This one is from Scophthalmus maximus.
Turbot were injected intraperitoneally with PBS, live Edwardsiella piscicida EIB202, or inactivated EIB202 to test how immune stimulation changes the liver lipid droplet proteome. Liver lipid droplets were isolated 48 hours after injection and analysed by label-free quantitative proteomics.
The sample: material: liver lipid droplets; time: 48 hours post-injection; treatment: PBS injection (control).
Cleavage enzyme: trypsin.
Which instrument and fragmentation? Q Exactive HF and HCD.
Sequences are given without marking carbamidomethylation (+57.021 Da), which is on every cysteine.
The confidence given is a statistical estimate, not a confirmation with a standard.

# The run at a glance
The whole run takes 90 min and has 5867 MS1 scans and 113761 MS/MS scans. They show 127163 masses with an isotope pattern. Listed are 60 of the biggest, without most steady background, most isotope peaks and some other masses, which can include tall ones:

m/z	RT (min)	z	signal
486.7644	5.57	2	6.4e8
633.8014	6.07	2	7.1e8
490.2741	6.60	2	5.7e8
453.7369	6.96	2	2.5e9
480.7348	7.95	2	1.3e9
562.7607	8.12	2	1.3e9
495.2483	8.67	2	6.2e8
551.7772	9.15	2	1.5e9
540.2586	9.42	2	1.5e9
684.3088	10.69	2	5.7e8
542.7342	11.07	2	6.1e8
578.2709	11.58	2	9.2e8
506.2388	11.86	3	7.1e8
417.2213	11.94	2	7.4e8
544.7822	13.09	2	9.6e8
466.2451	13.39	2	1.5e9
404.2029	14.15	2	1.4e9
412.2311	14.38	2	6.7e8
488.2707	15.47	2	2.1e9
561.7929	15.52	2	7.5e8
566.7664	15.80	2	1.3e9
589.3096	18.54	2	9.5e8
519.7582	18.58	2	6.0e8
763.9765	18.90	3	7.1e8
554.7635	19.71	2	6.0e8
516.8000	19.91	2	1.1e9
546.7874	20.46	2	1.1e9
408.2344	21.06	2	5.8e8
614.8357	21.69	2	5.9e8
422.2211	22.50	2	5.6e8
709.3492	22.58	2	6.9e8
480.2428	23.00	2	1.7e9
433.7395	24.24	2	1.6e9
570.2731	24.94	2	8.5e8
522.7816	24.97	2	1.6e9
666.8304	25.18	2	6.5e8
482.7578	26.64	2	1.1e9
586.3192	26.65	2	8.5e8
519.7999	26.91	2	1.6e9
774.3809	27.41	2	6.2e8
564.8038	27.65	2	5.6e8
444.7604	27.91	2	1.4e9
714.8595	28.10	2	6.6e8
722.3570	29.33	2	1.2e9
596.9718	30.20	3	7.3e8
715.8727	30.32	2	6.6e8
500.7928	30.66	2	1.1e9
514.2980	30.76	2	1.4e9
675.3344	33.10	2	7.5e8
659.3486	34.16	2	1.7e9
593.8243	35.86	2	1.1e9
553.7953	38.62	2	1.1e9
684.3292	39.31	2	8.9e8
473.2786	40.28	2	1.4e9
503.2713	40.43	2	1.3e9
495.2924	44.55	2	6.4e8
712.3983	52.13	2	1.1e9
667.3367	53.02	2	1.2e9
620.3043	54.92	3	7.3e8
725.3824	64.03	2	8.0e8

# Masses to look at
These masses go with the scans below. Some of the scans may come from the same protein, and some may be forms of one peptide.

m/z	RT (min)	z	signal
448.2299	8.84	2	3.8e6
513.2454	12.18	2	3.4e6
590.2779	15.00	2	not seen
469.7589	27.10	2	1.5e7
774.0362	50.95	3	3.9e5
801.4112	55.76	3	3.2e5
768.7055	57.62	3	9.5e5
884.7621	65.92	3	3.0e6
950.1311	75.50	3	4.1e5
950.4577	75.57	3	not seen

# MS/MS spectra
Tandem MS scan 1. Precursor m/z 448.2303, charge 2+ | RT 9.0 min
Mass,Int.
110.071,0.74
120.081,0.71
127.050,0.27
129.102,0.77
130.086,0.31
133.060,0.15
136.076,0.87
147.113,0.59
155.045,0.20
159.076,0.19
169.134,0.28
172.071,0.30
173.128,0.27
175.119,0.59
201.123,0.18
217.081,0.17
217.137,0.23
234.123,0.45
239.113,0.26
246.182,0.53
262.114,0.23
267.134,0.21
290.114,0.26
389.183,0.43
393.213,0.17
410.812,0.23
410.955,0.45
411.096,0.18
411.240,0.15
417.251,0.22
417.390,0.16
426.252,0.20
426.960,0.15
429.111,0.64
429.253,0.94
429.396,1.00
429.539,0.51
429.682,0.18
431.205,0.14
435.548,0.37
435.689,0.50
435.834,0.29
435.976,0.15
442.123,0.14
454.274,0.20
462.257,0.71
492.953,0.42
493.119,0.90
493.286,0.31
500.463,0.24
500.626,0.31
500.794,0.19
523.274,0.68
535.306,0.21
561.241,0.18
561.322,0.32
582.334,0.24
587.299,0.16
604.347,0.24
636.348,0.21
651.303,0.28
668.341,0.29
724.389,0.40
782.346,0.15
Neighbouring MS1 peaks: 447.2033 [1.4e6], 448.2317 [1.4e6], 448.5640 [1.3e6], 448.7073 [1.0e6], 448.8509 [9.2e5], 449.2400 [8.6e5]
Possible identities: {"GNYVTDVK": "99%"}
Source protein: Cathepsin H (ctsh, A0A8D3CIQ5)
Interpreted peaks: 147.11 is y(1) | 246.18 is y(2) | 462.26 is y(4) | 561.32 is y(5) | 724.39 is y(6) | 172.07 is b(2) | 129.10 is y(1)-H2O | 130.09 is y(1)-NH3 | 155.05 is b(2)-NH3 | 136.08 is imm. Y

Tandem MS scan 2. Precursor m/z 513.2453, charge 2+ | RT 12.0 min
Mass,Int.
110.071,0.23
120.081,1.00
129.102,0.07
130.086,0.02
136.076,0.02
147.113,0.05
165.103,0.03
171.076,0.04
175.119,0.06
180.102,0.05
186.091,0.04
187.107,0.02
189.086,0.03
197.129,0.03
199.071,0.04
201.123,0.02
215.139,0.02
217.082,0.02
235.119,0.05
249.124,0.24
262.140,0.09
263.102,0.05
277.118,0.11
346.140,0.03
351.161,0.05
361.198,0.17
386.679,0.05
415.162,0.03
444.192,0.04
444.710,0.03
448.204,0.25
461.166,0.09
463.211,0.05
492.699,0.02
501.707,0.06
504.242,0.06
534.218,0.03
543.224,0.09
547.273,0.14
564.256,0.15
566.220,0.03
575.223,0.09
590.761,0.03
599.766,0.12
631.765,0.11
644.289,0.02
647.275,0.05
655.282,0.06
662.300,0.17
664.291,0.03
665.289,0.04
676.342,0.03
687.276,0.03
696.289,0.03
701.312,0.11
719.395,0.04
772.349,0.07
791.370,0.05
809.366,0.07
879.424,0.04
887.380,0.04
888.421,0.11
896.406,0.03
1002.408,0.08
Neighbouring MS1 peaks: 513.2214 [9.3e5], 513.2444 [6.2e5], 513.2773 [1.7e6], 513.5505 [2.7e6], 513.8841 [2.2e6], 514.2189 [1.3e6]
Possible identities: {"HPDSIDWR": "75%"}
Source protein: Cathepsin H (ctsh, A0A8D3CIQ5), if the peptide is right
Interpreted peaks: 175.12 is y(1) | 361.20 is y(2) | 676.34 is y(5) | 791.37 is y(6) | 888.42 is y(7) | 444.71 is y(7)^2+ | 235.12 is b(2) | 665.29 is b(6) | 647.28 is b(6)-H2O | 504.24 is p-H2O^2+ | 110.07 is imm. H

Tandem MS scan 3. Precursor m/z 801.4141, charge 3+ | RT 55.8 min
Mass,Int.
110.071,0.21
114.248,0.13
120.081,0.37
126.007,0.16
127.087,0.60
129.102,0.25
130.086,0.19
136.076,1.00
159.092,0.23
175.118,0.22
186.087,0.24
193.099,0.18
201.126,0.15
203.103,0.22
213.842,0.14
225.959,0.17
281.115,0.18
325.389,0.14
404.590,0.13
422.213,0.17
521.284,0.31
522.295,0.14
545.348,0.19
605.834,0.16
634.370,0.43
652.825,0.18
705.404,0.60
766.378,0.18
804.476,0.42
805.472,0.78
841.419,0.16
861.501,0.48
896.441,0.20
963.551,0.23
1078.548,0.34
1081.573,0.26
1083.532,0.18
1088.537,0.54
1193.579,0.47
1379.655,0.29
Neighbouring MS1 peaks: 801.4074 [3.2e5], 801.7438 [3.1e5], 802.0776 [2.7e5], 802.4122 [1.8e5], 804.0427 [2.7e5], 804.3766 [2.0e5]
Possible identities: {"VNHAVLAVGYGQDN[+0.9840]GTPYWIVK": "90%"}
Source protein: Cathepsin H (ctsh, A0A8D3CIQ5)
Interpreted peaks: 545.35 is y(4) | 805.47 is y(6) | 1078.55 is y(9) | 1193.58 is y(10) | 422.21 is b(4) | 521.28 is b(5) | 634.37 is b(6) | 705.40 is b(7) | 804.48 is b(8) | 861.50 is b(9) | 1081.57 is b(11) | 129.10 is y(1)-H2O | 130.09 is y(1)-NH3 | 186.09 is internal-GQ | 110.07 is imm. H | 136.08 is imm. Y | 159.09 is imm. W

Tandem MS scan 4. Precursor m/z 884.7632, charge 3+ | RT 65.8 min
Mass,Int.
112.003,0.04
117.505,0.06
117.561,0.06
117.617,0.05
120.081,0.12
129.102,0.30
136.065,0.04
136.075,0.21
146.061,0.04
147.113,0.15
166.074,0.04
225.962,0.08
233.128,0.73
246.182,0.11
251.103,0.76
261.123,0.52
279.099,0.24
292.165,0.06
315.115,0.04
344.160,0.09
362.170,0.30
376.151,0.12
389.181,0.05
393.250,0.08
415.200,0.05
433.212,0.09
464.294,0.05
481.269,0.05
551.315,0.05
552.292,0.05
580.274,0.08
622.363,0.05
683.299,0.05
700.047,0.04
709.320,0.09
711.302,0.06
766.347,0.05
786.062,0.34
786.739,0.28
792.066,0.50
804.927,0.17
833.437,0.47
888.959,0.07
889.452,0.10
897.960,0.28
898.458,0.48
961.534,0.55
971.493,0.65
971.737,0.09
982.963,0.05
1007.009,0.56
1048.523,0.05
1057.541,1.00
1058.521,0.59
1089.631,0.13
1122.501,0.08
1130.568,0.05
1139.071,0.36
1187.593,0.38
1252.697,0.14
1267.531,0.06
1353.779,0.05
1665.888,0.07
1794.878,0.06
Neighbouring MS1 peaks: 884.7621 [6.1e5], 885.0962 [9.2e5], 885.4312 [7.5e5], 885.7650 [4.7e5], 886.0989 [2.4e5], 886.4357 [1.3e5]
Possible identities: {"DYPYTAFEGPCVYKPELASAFVK": "99%"}
Source protein: Cathepsin H (ctsh, A0A8D3CIQ5)
Interpreted peaks: 147.11 is y(1) | 246.18 is y(2) | 393.25 is y(3) | 464.29 is y(4) | 551.32 is y(5) | 622.36 is y(6) | 961.53 is y(9) | 481.27 is y(9)^2+ | 1089.63 is y(10) | 1252.70 is y(11) | 804.93 is y(14)^2+ | 1665.89 is y(15) | 833.44 is y(15)^2+ | 897.96 is y(16)^2+ | 971.49 is y(17)^2+ | 1007.01 is y(18)^2+ | 1057.54 is y(19)^2+ | 1139.07 is y(20)^2+ | 1187.59 is y(21)^2+ | 792.07 is y(21)^3+ | 279.10 is b(2) | 376.15 is b(3) | 711.30 is b(6) | 129.10 is y(1)-H2O | 888.96 is y(16)-H2O^2+ | 889.45 is y(16)-NH3^2+ | 1048.52 is y(19)-H2O^2+ | 1130.57 is y(20)-NH3^2+ | 251.10 is a(2) | 233.13 is internal-YP-CO | 261.12 is internal-YP | 292.17 is internal-YK | 315.12 is internal-GPC | 344.16 is internal-PYT-H2O | 362.17 is internal-PYT | 433.21 is internal-PYTA | 580.27 is internal-PYTAF | 709.32 is internal-PYTAFE | 120.08 is imm. F | 136.08 is imm. Y | 898.46 is y(16)^2+ isotope

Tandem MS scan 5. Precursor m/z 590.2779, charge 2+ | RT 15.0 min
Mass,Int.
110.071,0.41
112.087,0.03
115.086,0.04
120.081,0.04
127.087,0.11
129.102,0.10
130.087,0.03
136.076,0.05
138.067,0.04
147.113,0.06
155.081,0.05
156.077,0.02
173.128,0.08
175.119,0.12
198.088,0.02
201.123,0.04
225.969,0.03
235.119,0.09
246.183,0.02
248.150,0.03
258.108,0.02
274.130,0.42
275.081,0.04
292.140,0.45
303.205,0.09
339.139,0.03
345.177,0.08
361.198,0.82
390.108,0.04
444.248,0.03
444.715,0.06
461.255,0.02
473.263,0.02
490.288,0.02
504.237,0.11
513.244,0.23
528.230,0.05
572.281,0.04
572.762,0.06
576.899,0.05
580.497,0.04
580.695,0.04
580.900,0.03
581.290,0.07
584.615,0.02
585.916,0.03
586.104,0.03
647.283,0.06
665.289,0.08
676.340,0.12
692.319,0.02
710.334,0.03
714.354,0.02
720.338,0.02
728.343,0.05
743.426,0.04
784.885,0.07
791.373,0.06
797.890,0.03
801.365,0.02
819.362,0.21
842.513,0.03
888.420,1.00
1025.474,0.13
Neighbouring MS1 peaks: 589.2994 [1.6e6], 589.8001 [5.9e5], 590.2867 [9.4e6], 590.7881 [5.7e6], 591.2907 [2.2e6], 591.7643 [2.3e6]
Possible identities: {"GPHPDSIDWR": "99%"}
Source protein: Cathepsin H (ctsh, A0A8D3CIQ5)
Interpreted peaks: 175.12 is y(1) | 361.20 is y(2) | 676.34 is y(5) | 791.37 is y(6) | 888.42 is y(7) | 444.72 is y(7)^2+ | 1025.47 is y(8) | 513.24 is y(8)^2+ | 155.08 is b(2) | 292.14 is b(3) | 819.36 is b(8) | 572.28 is y(4)-NH3 | 504.24 is y(8)-H2O^2+ | 274.13 is b(3)-H2O | 127.09 is a(2) | 173.13 is internal-SI-CO | 201.12 is internal-SI | 235.12 is internal-PH | 528.23 is internal-PDSID | 110.07 is imm. H | 112.09 is imm. R-NH3

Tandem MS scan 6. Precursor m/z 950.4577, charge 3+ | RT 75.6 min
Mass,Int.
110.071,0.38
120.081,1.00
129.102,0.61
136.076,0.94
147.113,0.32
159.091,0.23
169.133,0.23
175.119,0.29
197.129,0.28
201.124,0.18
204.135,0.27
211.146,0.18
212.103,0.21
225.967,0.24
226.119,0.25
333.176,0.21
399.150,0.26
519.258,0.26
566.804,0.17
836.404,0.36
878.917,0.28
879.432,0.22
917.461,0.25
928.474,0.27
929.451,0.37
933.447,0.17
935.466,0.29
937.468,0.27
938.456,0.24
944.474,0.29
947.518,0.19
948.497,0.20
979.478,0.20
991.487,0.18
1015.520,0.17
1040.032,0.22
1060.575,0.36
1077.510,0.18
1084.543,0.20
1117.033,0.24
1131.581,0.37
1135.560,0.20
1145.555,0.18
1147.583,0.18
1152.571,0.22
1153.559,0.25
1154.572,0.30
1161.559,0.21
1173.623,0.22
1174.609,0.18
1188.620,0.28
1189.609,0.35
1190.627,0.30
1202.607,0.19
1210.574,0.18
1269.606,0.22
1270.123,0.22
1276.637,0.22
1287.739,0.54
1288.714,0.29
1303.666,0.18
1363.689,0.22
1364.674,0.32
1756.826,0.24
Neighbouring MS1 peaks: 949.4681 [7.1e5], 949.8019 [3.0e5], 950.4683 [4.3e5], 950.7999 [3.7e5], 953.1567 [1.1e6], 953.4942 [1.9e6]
Possible identities: {"NPVSFAFEVTPDFMLYHQGVYTSAK at M+1": "90%"}
Source protein: Cathepsin H (ctsh, A0A8D3CIQ5)
Interpreted peaks: 147.11 is y(1) | 1153.56 is y(10) | 1756.83 is y(15) | 878.92 is y(15)^2+ | 929.45 is y(16)^2+ | 1117.03 is y(19)^2+ | 1152.57 is y(20)^2+ | 1269.61 is y(22)^2+ | 212.10 is b(2) | 991.49 is b(9) | 1189.61 is b(11) | 129.10 is y(1)-H2O | 201.12 is y(2)-NH3 | 836.40 is y(8)-NH3 | 1135.56 is y(10)-H2O | 110.07 is imm. H | 120.08 is imm. F | 136.08 is imm. Y | 1154.57 is y(10) isotope

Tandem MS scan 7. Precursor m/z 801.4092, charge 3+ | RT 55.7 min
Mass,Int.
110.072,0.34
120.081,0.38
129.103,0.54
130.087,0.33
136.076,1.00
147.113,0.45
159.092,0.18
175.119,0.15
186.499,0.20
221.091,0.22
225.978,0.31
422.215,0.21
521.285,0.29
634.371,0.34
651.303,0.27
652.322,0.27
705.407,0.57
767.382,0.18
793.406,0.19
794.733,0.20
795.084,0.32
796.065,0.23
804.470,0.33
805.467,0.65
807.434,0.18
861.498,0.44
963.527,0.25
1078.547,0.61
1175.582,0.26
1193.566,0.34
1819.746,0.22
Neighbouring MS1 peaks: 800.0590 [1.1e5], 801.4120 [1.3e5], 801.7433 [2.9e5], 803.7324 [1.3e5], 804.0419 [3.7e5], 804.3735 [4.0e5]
Same precursor as scan 3 and at about the same time. Recurring here: scan 3's b(5), b(6), b(7), b(8), b(9), y(6), y(9) and y(10).
Possible identities: {"VNHAVLAVGYGQDN[+0.9840]GTPYWIVK": "90%"}
Source protein: Cathepsin H (ctsh, A0A8D3CIQ5)
Interpreted peaks: 147.11 is y(1) | 805.47 is y(6) | 963.53 is y(8) | 1078.55 is y(9) | 1193.57 is y(10) | 422.22 is b(4) | 521.29 is b(5) | 634.37 is b(6) | 705.41 is b(7) | 804.47 is b(8) | 861.50 is b(9) | 129.10 is y(1)-H2O | 130.09 is y(1)-NH3 | 1175.58 is y(10)-H2O | 652.32 is y(11)-H2O^2+ | 221.09 is internal-GY | 110.07 is imm. H | 136.08 is imm. Y | 159.09 is imm. W

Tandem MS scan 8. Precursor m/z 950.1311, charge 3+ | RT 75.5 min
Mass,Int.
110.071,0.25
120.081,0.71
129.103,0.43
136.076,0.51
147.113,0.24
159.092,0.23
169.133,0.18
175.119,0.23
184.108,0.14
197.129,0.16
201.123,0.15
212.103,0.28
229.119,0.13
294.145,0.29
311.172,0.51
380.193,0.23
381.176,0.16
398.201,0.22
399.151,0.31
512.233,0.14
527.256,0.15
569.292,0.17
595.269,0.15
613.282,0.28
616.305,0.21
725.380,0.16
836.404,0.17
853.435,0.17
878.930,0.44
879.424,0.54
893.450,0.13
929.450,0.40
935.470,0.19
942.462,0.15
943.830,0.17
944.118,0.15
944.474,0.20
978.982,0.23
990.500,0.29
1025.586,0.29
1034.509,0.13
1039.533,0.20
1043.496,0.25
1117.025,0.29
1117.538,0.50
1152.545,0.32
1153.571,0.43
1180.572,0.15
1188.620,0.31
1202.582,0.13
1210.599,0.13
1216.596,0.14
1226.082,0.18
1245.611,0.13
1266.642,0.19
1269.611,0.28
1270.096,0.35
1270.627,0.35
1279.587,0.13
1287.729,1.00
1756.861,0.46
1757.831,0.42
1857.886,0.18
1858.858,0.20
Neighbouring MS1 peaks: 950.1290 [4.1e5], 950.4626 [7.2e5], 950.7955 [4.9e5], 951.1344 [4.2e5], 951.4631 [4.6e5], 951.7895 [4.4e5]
Possible identities: {"NPVSFAFEVTPDFMLYHQGVYTSAK": "99%"}
Source protein: Cathepsin H (ctsh, A0A8D3CIQ5)
Interpreted peaks: 147.11 is y(1) | 569.29 is y(5) | 725.38 is y(7) | 853.44 is y(8) | 990.50 is y(9) | 1153.57 is y(10) | 1266.64 is y(11) | 1756.86 is y(15) | 878.93 is y(15)^2+ | 1857.89 is y(16) | 929.45 is y(16)^2+ | 978.98 is y(17)^2+ | 1043.50 is y(18)^2+ | 1117.03 is y(19)^2+ | 1152.55 is y(20)^2+ | 1226.08 is y(21)^2+ | 1269.61 is y(22)^2+ | 212.10 is b(2) | 311.17 is b(3) | 398.20 is b(4) | 616.31 is b(6) | 1858.86 is b(16) | 129.10 is y(1)-H2O | 201.12 is y(2)-NH3 | 836.40 is y(8)-NH3 | 1034.51 is y(18)-H2O^2+ | 294.15 is b(3)-NH3 | 380.19 is b(4)-H2O | 381.18 is b(4)-NH3 | 527.26 is b(5)-H2O | 184.11 is a(2) | 944.12 is p-H2O^3+ | 169.13 is internal-PV-CO | 197.13 is internal-PV | 229.12 is internal-EV | 110.07 is imm. H | 120.08 is imm. F | 136.08 is imm. Y | 879.42 is y(15)^2+ isotope

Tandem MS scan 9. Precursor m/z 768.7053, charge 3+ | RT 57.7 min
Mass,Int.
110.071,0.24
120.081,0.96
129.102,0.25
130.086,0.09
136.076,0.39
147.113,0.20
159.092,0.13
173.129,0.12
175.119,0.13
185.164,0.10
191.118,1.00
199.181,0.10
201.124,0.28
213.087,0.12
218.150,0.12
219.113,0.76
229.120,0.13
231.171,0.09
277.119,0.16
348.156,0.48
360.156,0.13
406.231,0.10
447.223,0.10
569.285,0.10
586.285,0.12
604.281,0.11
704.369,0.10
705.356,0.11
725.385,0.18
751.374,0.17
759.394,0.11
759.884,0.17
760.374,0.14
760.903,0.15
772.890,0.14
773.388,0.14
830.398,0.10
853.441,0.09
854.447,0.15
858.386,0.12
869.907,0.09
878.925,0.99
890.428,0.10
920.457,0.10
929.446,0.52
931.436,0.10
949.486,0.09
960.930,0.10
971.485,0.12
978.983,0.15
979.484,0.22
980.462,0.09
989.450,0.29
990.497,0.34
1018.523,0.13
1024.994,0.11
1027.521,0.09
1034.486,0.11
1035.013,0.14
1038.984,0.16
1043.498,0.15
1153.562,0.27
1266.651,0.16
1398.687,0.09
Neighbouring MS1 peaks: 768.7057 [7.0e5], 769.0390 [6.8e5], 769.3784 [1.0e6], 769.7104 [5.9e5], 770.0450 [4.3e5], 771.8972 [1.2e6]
Compared with scan 8, this peptide measures about 544.28 Da lighter. Recurring here: that scan's y(8), y(9), y(10), y(11), y(15)^2+, y(16)^2+, y(17)^2+ and y(18)^2+.
Possible identities: {"AFEVTPDFMLYHQGVYTSAK": "99%"}
Source protein: Cathepsin H (ctsh, A0A8D3CIQ5)
Interpreted peaks: 147.11 is y(1) | 218.15 is y(2) | 406.23 is y(4) | 569.29 is y(5) | 725.39 is y(7) | 853.44 is y(8) | 990.50 is y(9) | 1153.56 is y(10) | 1266.65 is y(11) | 772.89 is y(13)^2+ | 830.40 is y(14)^2+ | 878.93 is y(15)^2+ | 929.45 is y(16)^2+ | 978.98 is y(17)^2+ | 1043.50 is y(18)^2+ | 219.11 is b(2) | 348.16 is b(3) | 447.22 is b(4) | 129.10 is y(1)-H2O | 130.09 is y(1)-NH3 | 201.12 is y(2)-NH3 | 869.91 is y(15)-H2O^2+ | 1034.49 is y(18)-H2O^2+ | 191.12 is a(2) | 213.09 is internal-PD | 229.12 is internal-EV | 277.12 is internal-FE | 360.16 is internal-PDF | 604.28 is internal-PDFML | 110.07 is imm. H | 120.08 is imm. F | 136.08 is imm. Y | 773.39 is y(13)^2+ isotope | 979.48 is y(17)^2+ isotope

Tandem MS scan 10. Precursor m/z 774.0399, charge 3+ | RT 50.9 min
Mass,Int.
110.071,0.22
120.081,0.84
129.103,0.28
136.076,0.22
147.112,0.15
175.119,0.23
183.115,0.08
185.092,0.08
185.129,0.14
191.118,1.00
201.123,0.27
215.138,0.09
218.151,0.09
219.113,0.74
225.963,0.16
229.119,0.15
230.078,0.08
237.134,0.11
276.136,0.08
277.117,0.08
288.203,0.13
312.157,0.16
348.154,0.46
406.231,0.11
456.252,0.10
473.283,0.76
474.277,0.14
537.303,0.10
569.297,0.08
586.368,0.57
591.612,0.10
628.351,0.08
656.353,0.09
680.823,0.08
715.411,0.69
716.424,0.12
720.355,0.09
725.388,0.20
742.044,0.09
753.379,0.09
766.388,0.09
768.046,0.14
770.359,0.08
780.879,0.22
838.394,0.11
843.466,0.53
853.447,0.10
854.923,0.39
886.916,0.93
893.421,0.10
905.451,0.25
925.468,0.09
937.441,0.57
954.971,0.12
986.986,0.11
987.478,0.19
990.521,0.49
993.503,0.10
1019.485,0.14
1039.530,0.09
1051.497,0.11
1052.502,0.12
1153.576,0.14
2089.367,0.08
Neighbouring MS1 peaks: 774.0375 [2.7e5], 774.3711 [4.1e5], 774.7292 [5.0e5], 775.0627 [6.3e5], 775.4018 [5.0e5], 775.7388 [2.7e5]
Relative to scan 9, the neutral mass is about 16.00 Da heavier. Shared peaks include that scan's b(3), y(1), y(2), y(4), y(5), y(7), y(8) and y(10). Moved by the same mass, divided by the ion's charge: scan 9's y(13)^2+ to 780.88, y(14)^2+ to 838.39, y(15)^2+ to 886.92, y(16)^2+ to 937.44, y(17)^2+ to 986.99.
Possible identities: {"AFEVTPDFM[+15.9949]LYHQGVYTSAK": "99%"}
Source protein: Cathepsin H (ctsh, A0A8D3CIQ5)
Interpreted peaks: 147.11 is y(1) | 218.15 is y(2) | 406.23 is y(4) | 569.30 is y(5) | 725.39 is y(7) | 853.45 is y(8) | 1153.58 is y(10) | 780.88 is y(13)^2+ | 838.39 is y(14)^2+ | 886.92 is y(15)^2+ | 937.44 is y(16)^2+ | 986.99 is y(17)^2+ | 1051.50 is y(18)^2+ | 219.11 is b(2) | 348.15 is b(3) | 129.10 is y(1)-H2O | 201.12 is y(2)-NH3 | 854.92 is y(15)-CH4SO^2+ | 905.45 is y(16)-CH4SO^2+ | 191.12 is a(2) | 768.05 is p-H2O^3+ | 229.12 is internal-EV | 277.12 is internal-FE | 110.07 is imm. H | 120.08 is imm. F | 136.08 is imm. Y

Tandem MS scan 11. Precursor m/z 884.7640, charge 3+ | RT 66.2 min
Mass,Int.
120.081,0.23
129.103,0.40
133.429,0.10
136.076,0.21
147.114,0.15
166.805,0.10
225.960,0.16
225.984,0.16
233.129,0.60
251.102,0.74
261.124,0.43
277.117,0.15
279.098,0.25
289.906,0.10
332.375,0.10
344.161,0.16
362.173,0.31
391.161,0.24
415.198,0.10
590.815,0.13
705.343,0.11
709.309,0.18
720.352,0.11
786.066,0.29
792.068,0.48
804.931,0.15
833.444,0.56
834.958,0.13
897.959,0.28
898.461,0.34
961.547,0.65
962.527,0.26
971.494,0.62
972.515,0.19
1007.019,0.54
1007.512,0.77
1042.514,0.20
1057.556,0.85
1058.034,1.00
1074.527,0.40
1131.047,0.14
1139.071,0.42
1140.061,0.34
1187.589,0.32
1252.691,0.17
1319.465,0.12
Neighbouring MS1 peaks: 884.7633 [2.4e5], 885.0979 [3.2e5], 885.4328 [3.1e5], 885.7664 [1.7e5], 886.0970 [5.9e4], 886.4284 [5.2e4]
Same precursor as scan 4 and at about the same time. The peaks in common include scan 4's y(15)^2+, y(16)^2+, y(17)^2+, y(18)^2+, y(19)^2+, y(20)^2+, y(21)^2+ and y(21)^3+.
Possible identities: {"DYPYTAFEGPCVYKPELASAFVK": "99%"}
Source protein: Cathepsin H (ctsh, A0A8D3CIQ5)
Interpreted peaks: 147.11 is y(1) | 961.55 is y(9) | 1252.69 is y(11) | 804.93 is y(14)^2+ | 833.44 is y(15)^2+ | 897.96 is y(16)^2+ | 971.49 is y(17)^2+ | 1007.02 is y(18)^2+ | 1057.56 is y(19)^2+ | 1139.07 is y(20)^2+ | 1187.59 is y(21)^2+ | 792.07 is y(21)^3+ | 279.10 is b(2) | 129.10 is y(1)-H2O | 251.10 is a(2) | 233.13 is internal-YP-CO | 261.12 is internal-YP | 344.16 is internal-PYT-H2O | 362.17 is internal-PYT | 120.08 is imm. F | 136.08 is imm. Y | 898.46 is y(16)^2+ isotope | 1007.51 is y(18)^2+ isotope

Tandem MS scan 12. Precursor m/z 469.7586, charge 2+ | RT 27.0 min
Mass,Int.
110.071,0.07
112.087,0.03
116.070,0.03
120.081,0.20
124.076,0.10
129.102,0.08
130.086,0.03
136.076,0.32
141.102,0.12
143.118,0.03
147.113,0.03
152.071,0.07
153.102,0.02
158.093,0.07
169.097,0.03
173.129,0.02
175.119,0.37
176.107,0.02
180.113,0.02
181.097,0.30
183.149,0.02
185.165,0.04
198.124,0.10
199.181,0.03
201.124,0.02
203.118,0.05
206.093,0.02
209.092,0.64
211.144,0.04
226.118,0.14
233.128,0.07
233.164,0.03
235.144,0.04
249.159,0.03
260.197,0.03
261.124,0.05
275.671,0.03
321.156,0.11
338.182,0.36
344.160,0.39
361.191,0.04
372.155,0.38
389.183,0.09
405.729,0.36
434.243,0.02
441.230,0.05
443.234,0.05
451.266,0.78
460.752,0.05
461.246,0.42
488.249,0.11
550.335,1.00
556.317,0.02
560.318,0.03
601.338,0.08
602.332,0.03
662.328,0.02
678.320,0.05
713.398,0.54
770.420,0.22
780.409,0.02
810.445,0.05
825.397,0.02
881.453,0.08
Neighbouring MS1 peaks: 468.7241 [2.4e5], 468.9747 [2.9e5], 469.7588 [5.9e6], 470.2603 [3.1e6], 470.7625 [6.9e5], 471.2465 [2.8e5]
Possible identities: {"LM[+15.9949]QVLYR": "98%"}
Source protein: Photoreceptor cilium actin regulator (F2P81_003998, A0A6A4TMH6)
Interpreted peaks: 175.12 is y(1) | 338.18 is y(2) | 451.27 is y(3) | 550.34 is y(4) | 275.67 is y(4)^2+ | 261.12 is b(2) | 389.18 is b(3) | 488.25 is b(4) | 601.34 is b(5) | 158.09 is y(1)-NH3 | 321.16 is y(2)-NH3 | 434.24 is y(3)-NH3 | 372.16 is b(3)-NH3 | 233.13 is a(2) | 361.19 is a(3) | 460.75 is p-H2O^2+ | 461.25 is p-NH3^2+ | 112.09 is imm. R-NH3 | 136.08 is imm. Y

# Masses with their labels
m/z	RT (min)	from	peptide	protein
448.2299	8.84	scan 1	GNYVTDVK	ctsh
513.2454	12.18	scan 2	HPDSIDWR (uncertain)	ctsh, if the peptide is right
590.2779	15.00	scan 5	GPHPDSIDWR	ctsh
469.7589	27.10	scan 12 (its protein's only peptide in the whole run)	LM[+15.9949]QVLYR	Photoreceptor cilium actin regulator (A0A6A4TMH6) (rests on one peptide)
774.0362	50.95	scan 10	AFEVTPDFM[+15.9949]LYHQGVYTSAK	ctsh
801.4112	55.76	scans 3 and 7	VNHAVLAVGYGQDN[+0.9840]GTPYWIVK	ctsh
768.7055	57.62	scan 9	AFEVTPDFMLYHQGVYTSAK	ctsh
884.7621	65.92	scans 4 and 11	DYPYTAFEGPCVYKPELASAFVK	ctsh
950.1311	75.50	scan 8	NPVSFAFEVTPDFMLYHQGVYTSAK	ctsh
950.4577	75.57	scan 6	NPVSFAFEVTPDFMLYHQGVYTSAK at M+1	ctsh

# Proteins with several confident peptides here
- Scans 1, 3, 4, 5, 6, 7, 8, 9, 10 and 11: 6 peptides of Cathepsin H (ctsh, A0A8D3CIQ5). These scans cover residues 104-113, 116-123, 194-216, 237-261 and 269-290 of its 323 residues. Scan 2 may belong here too.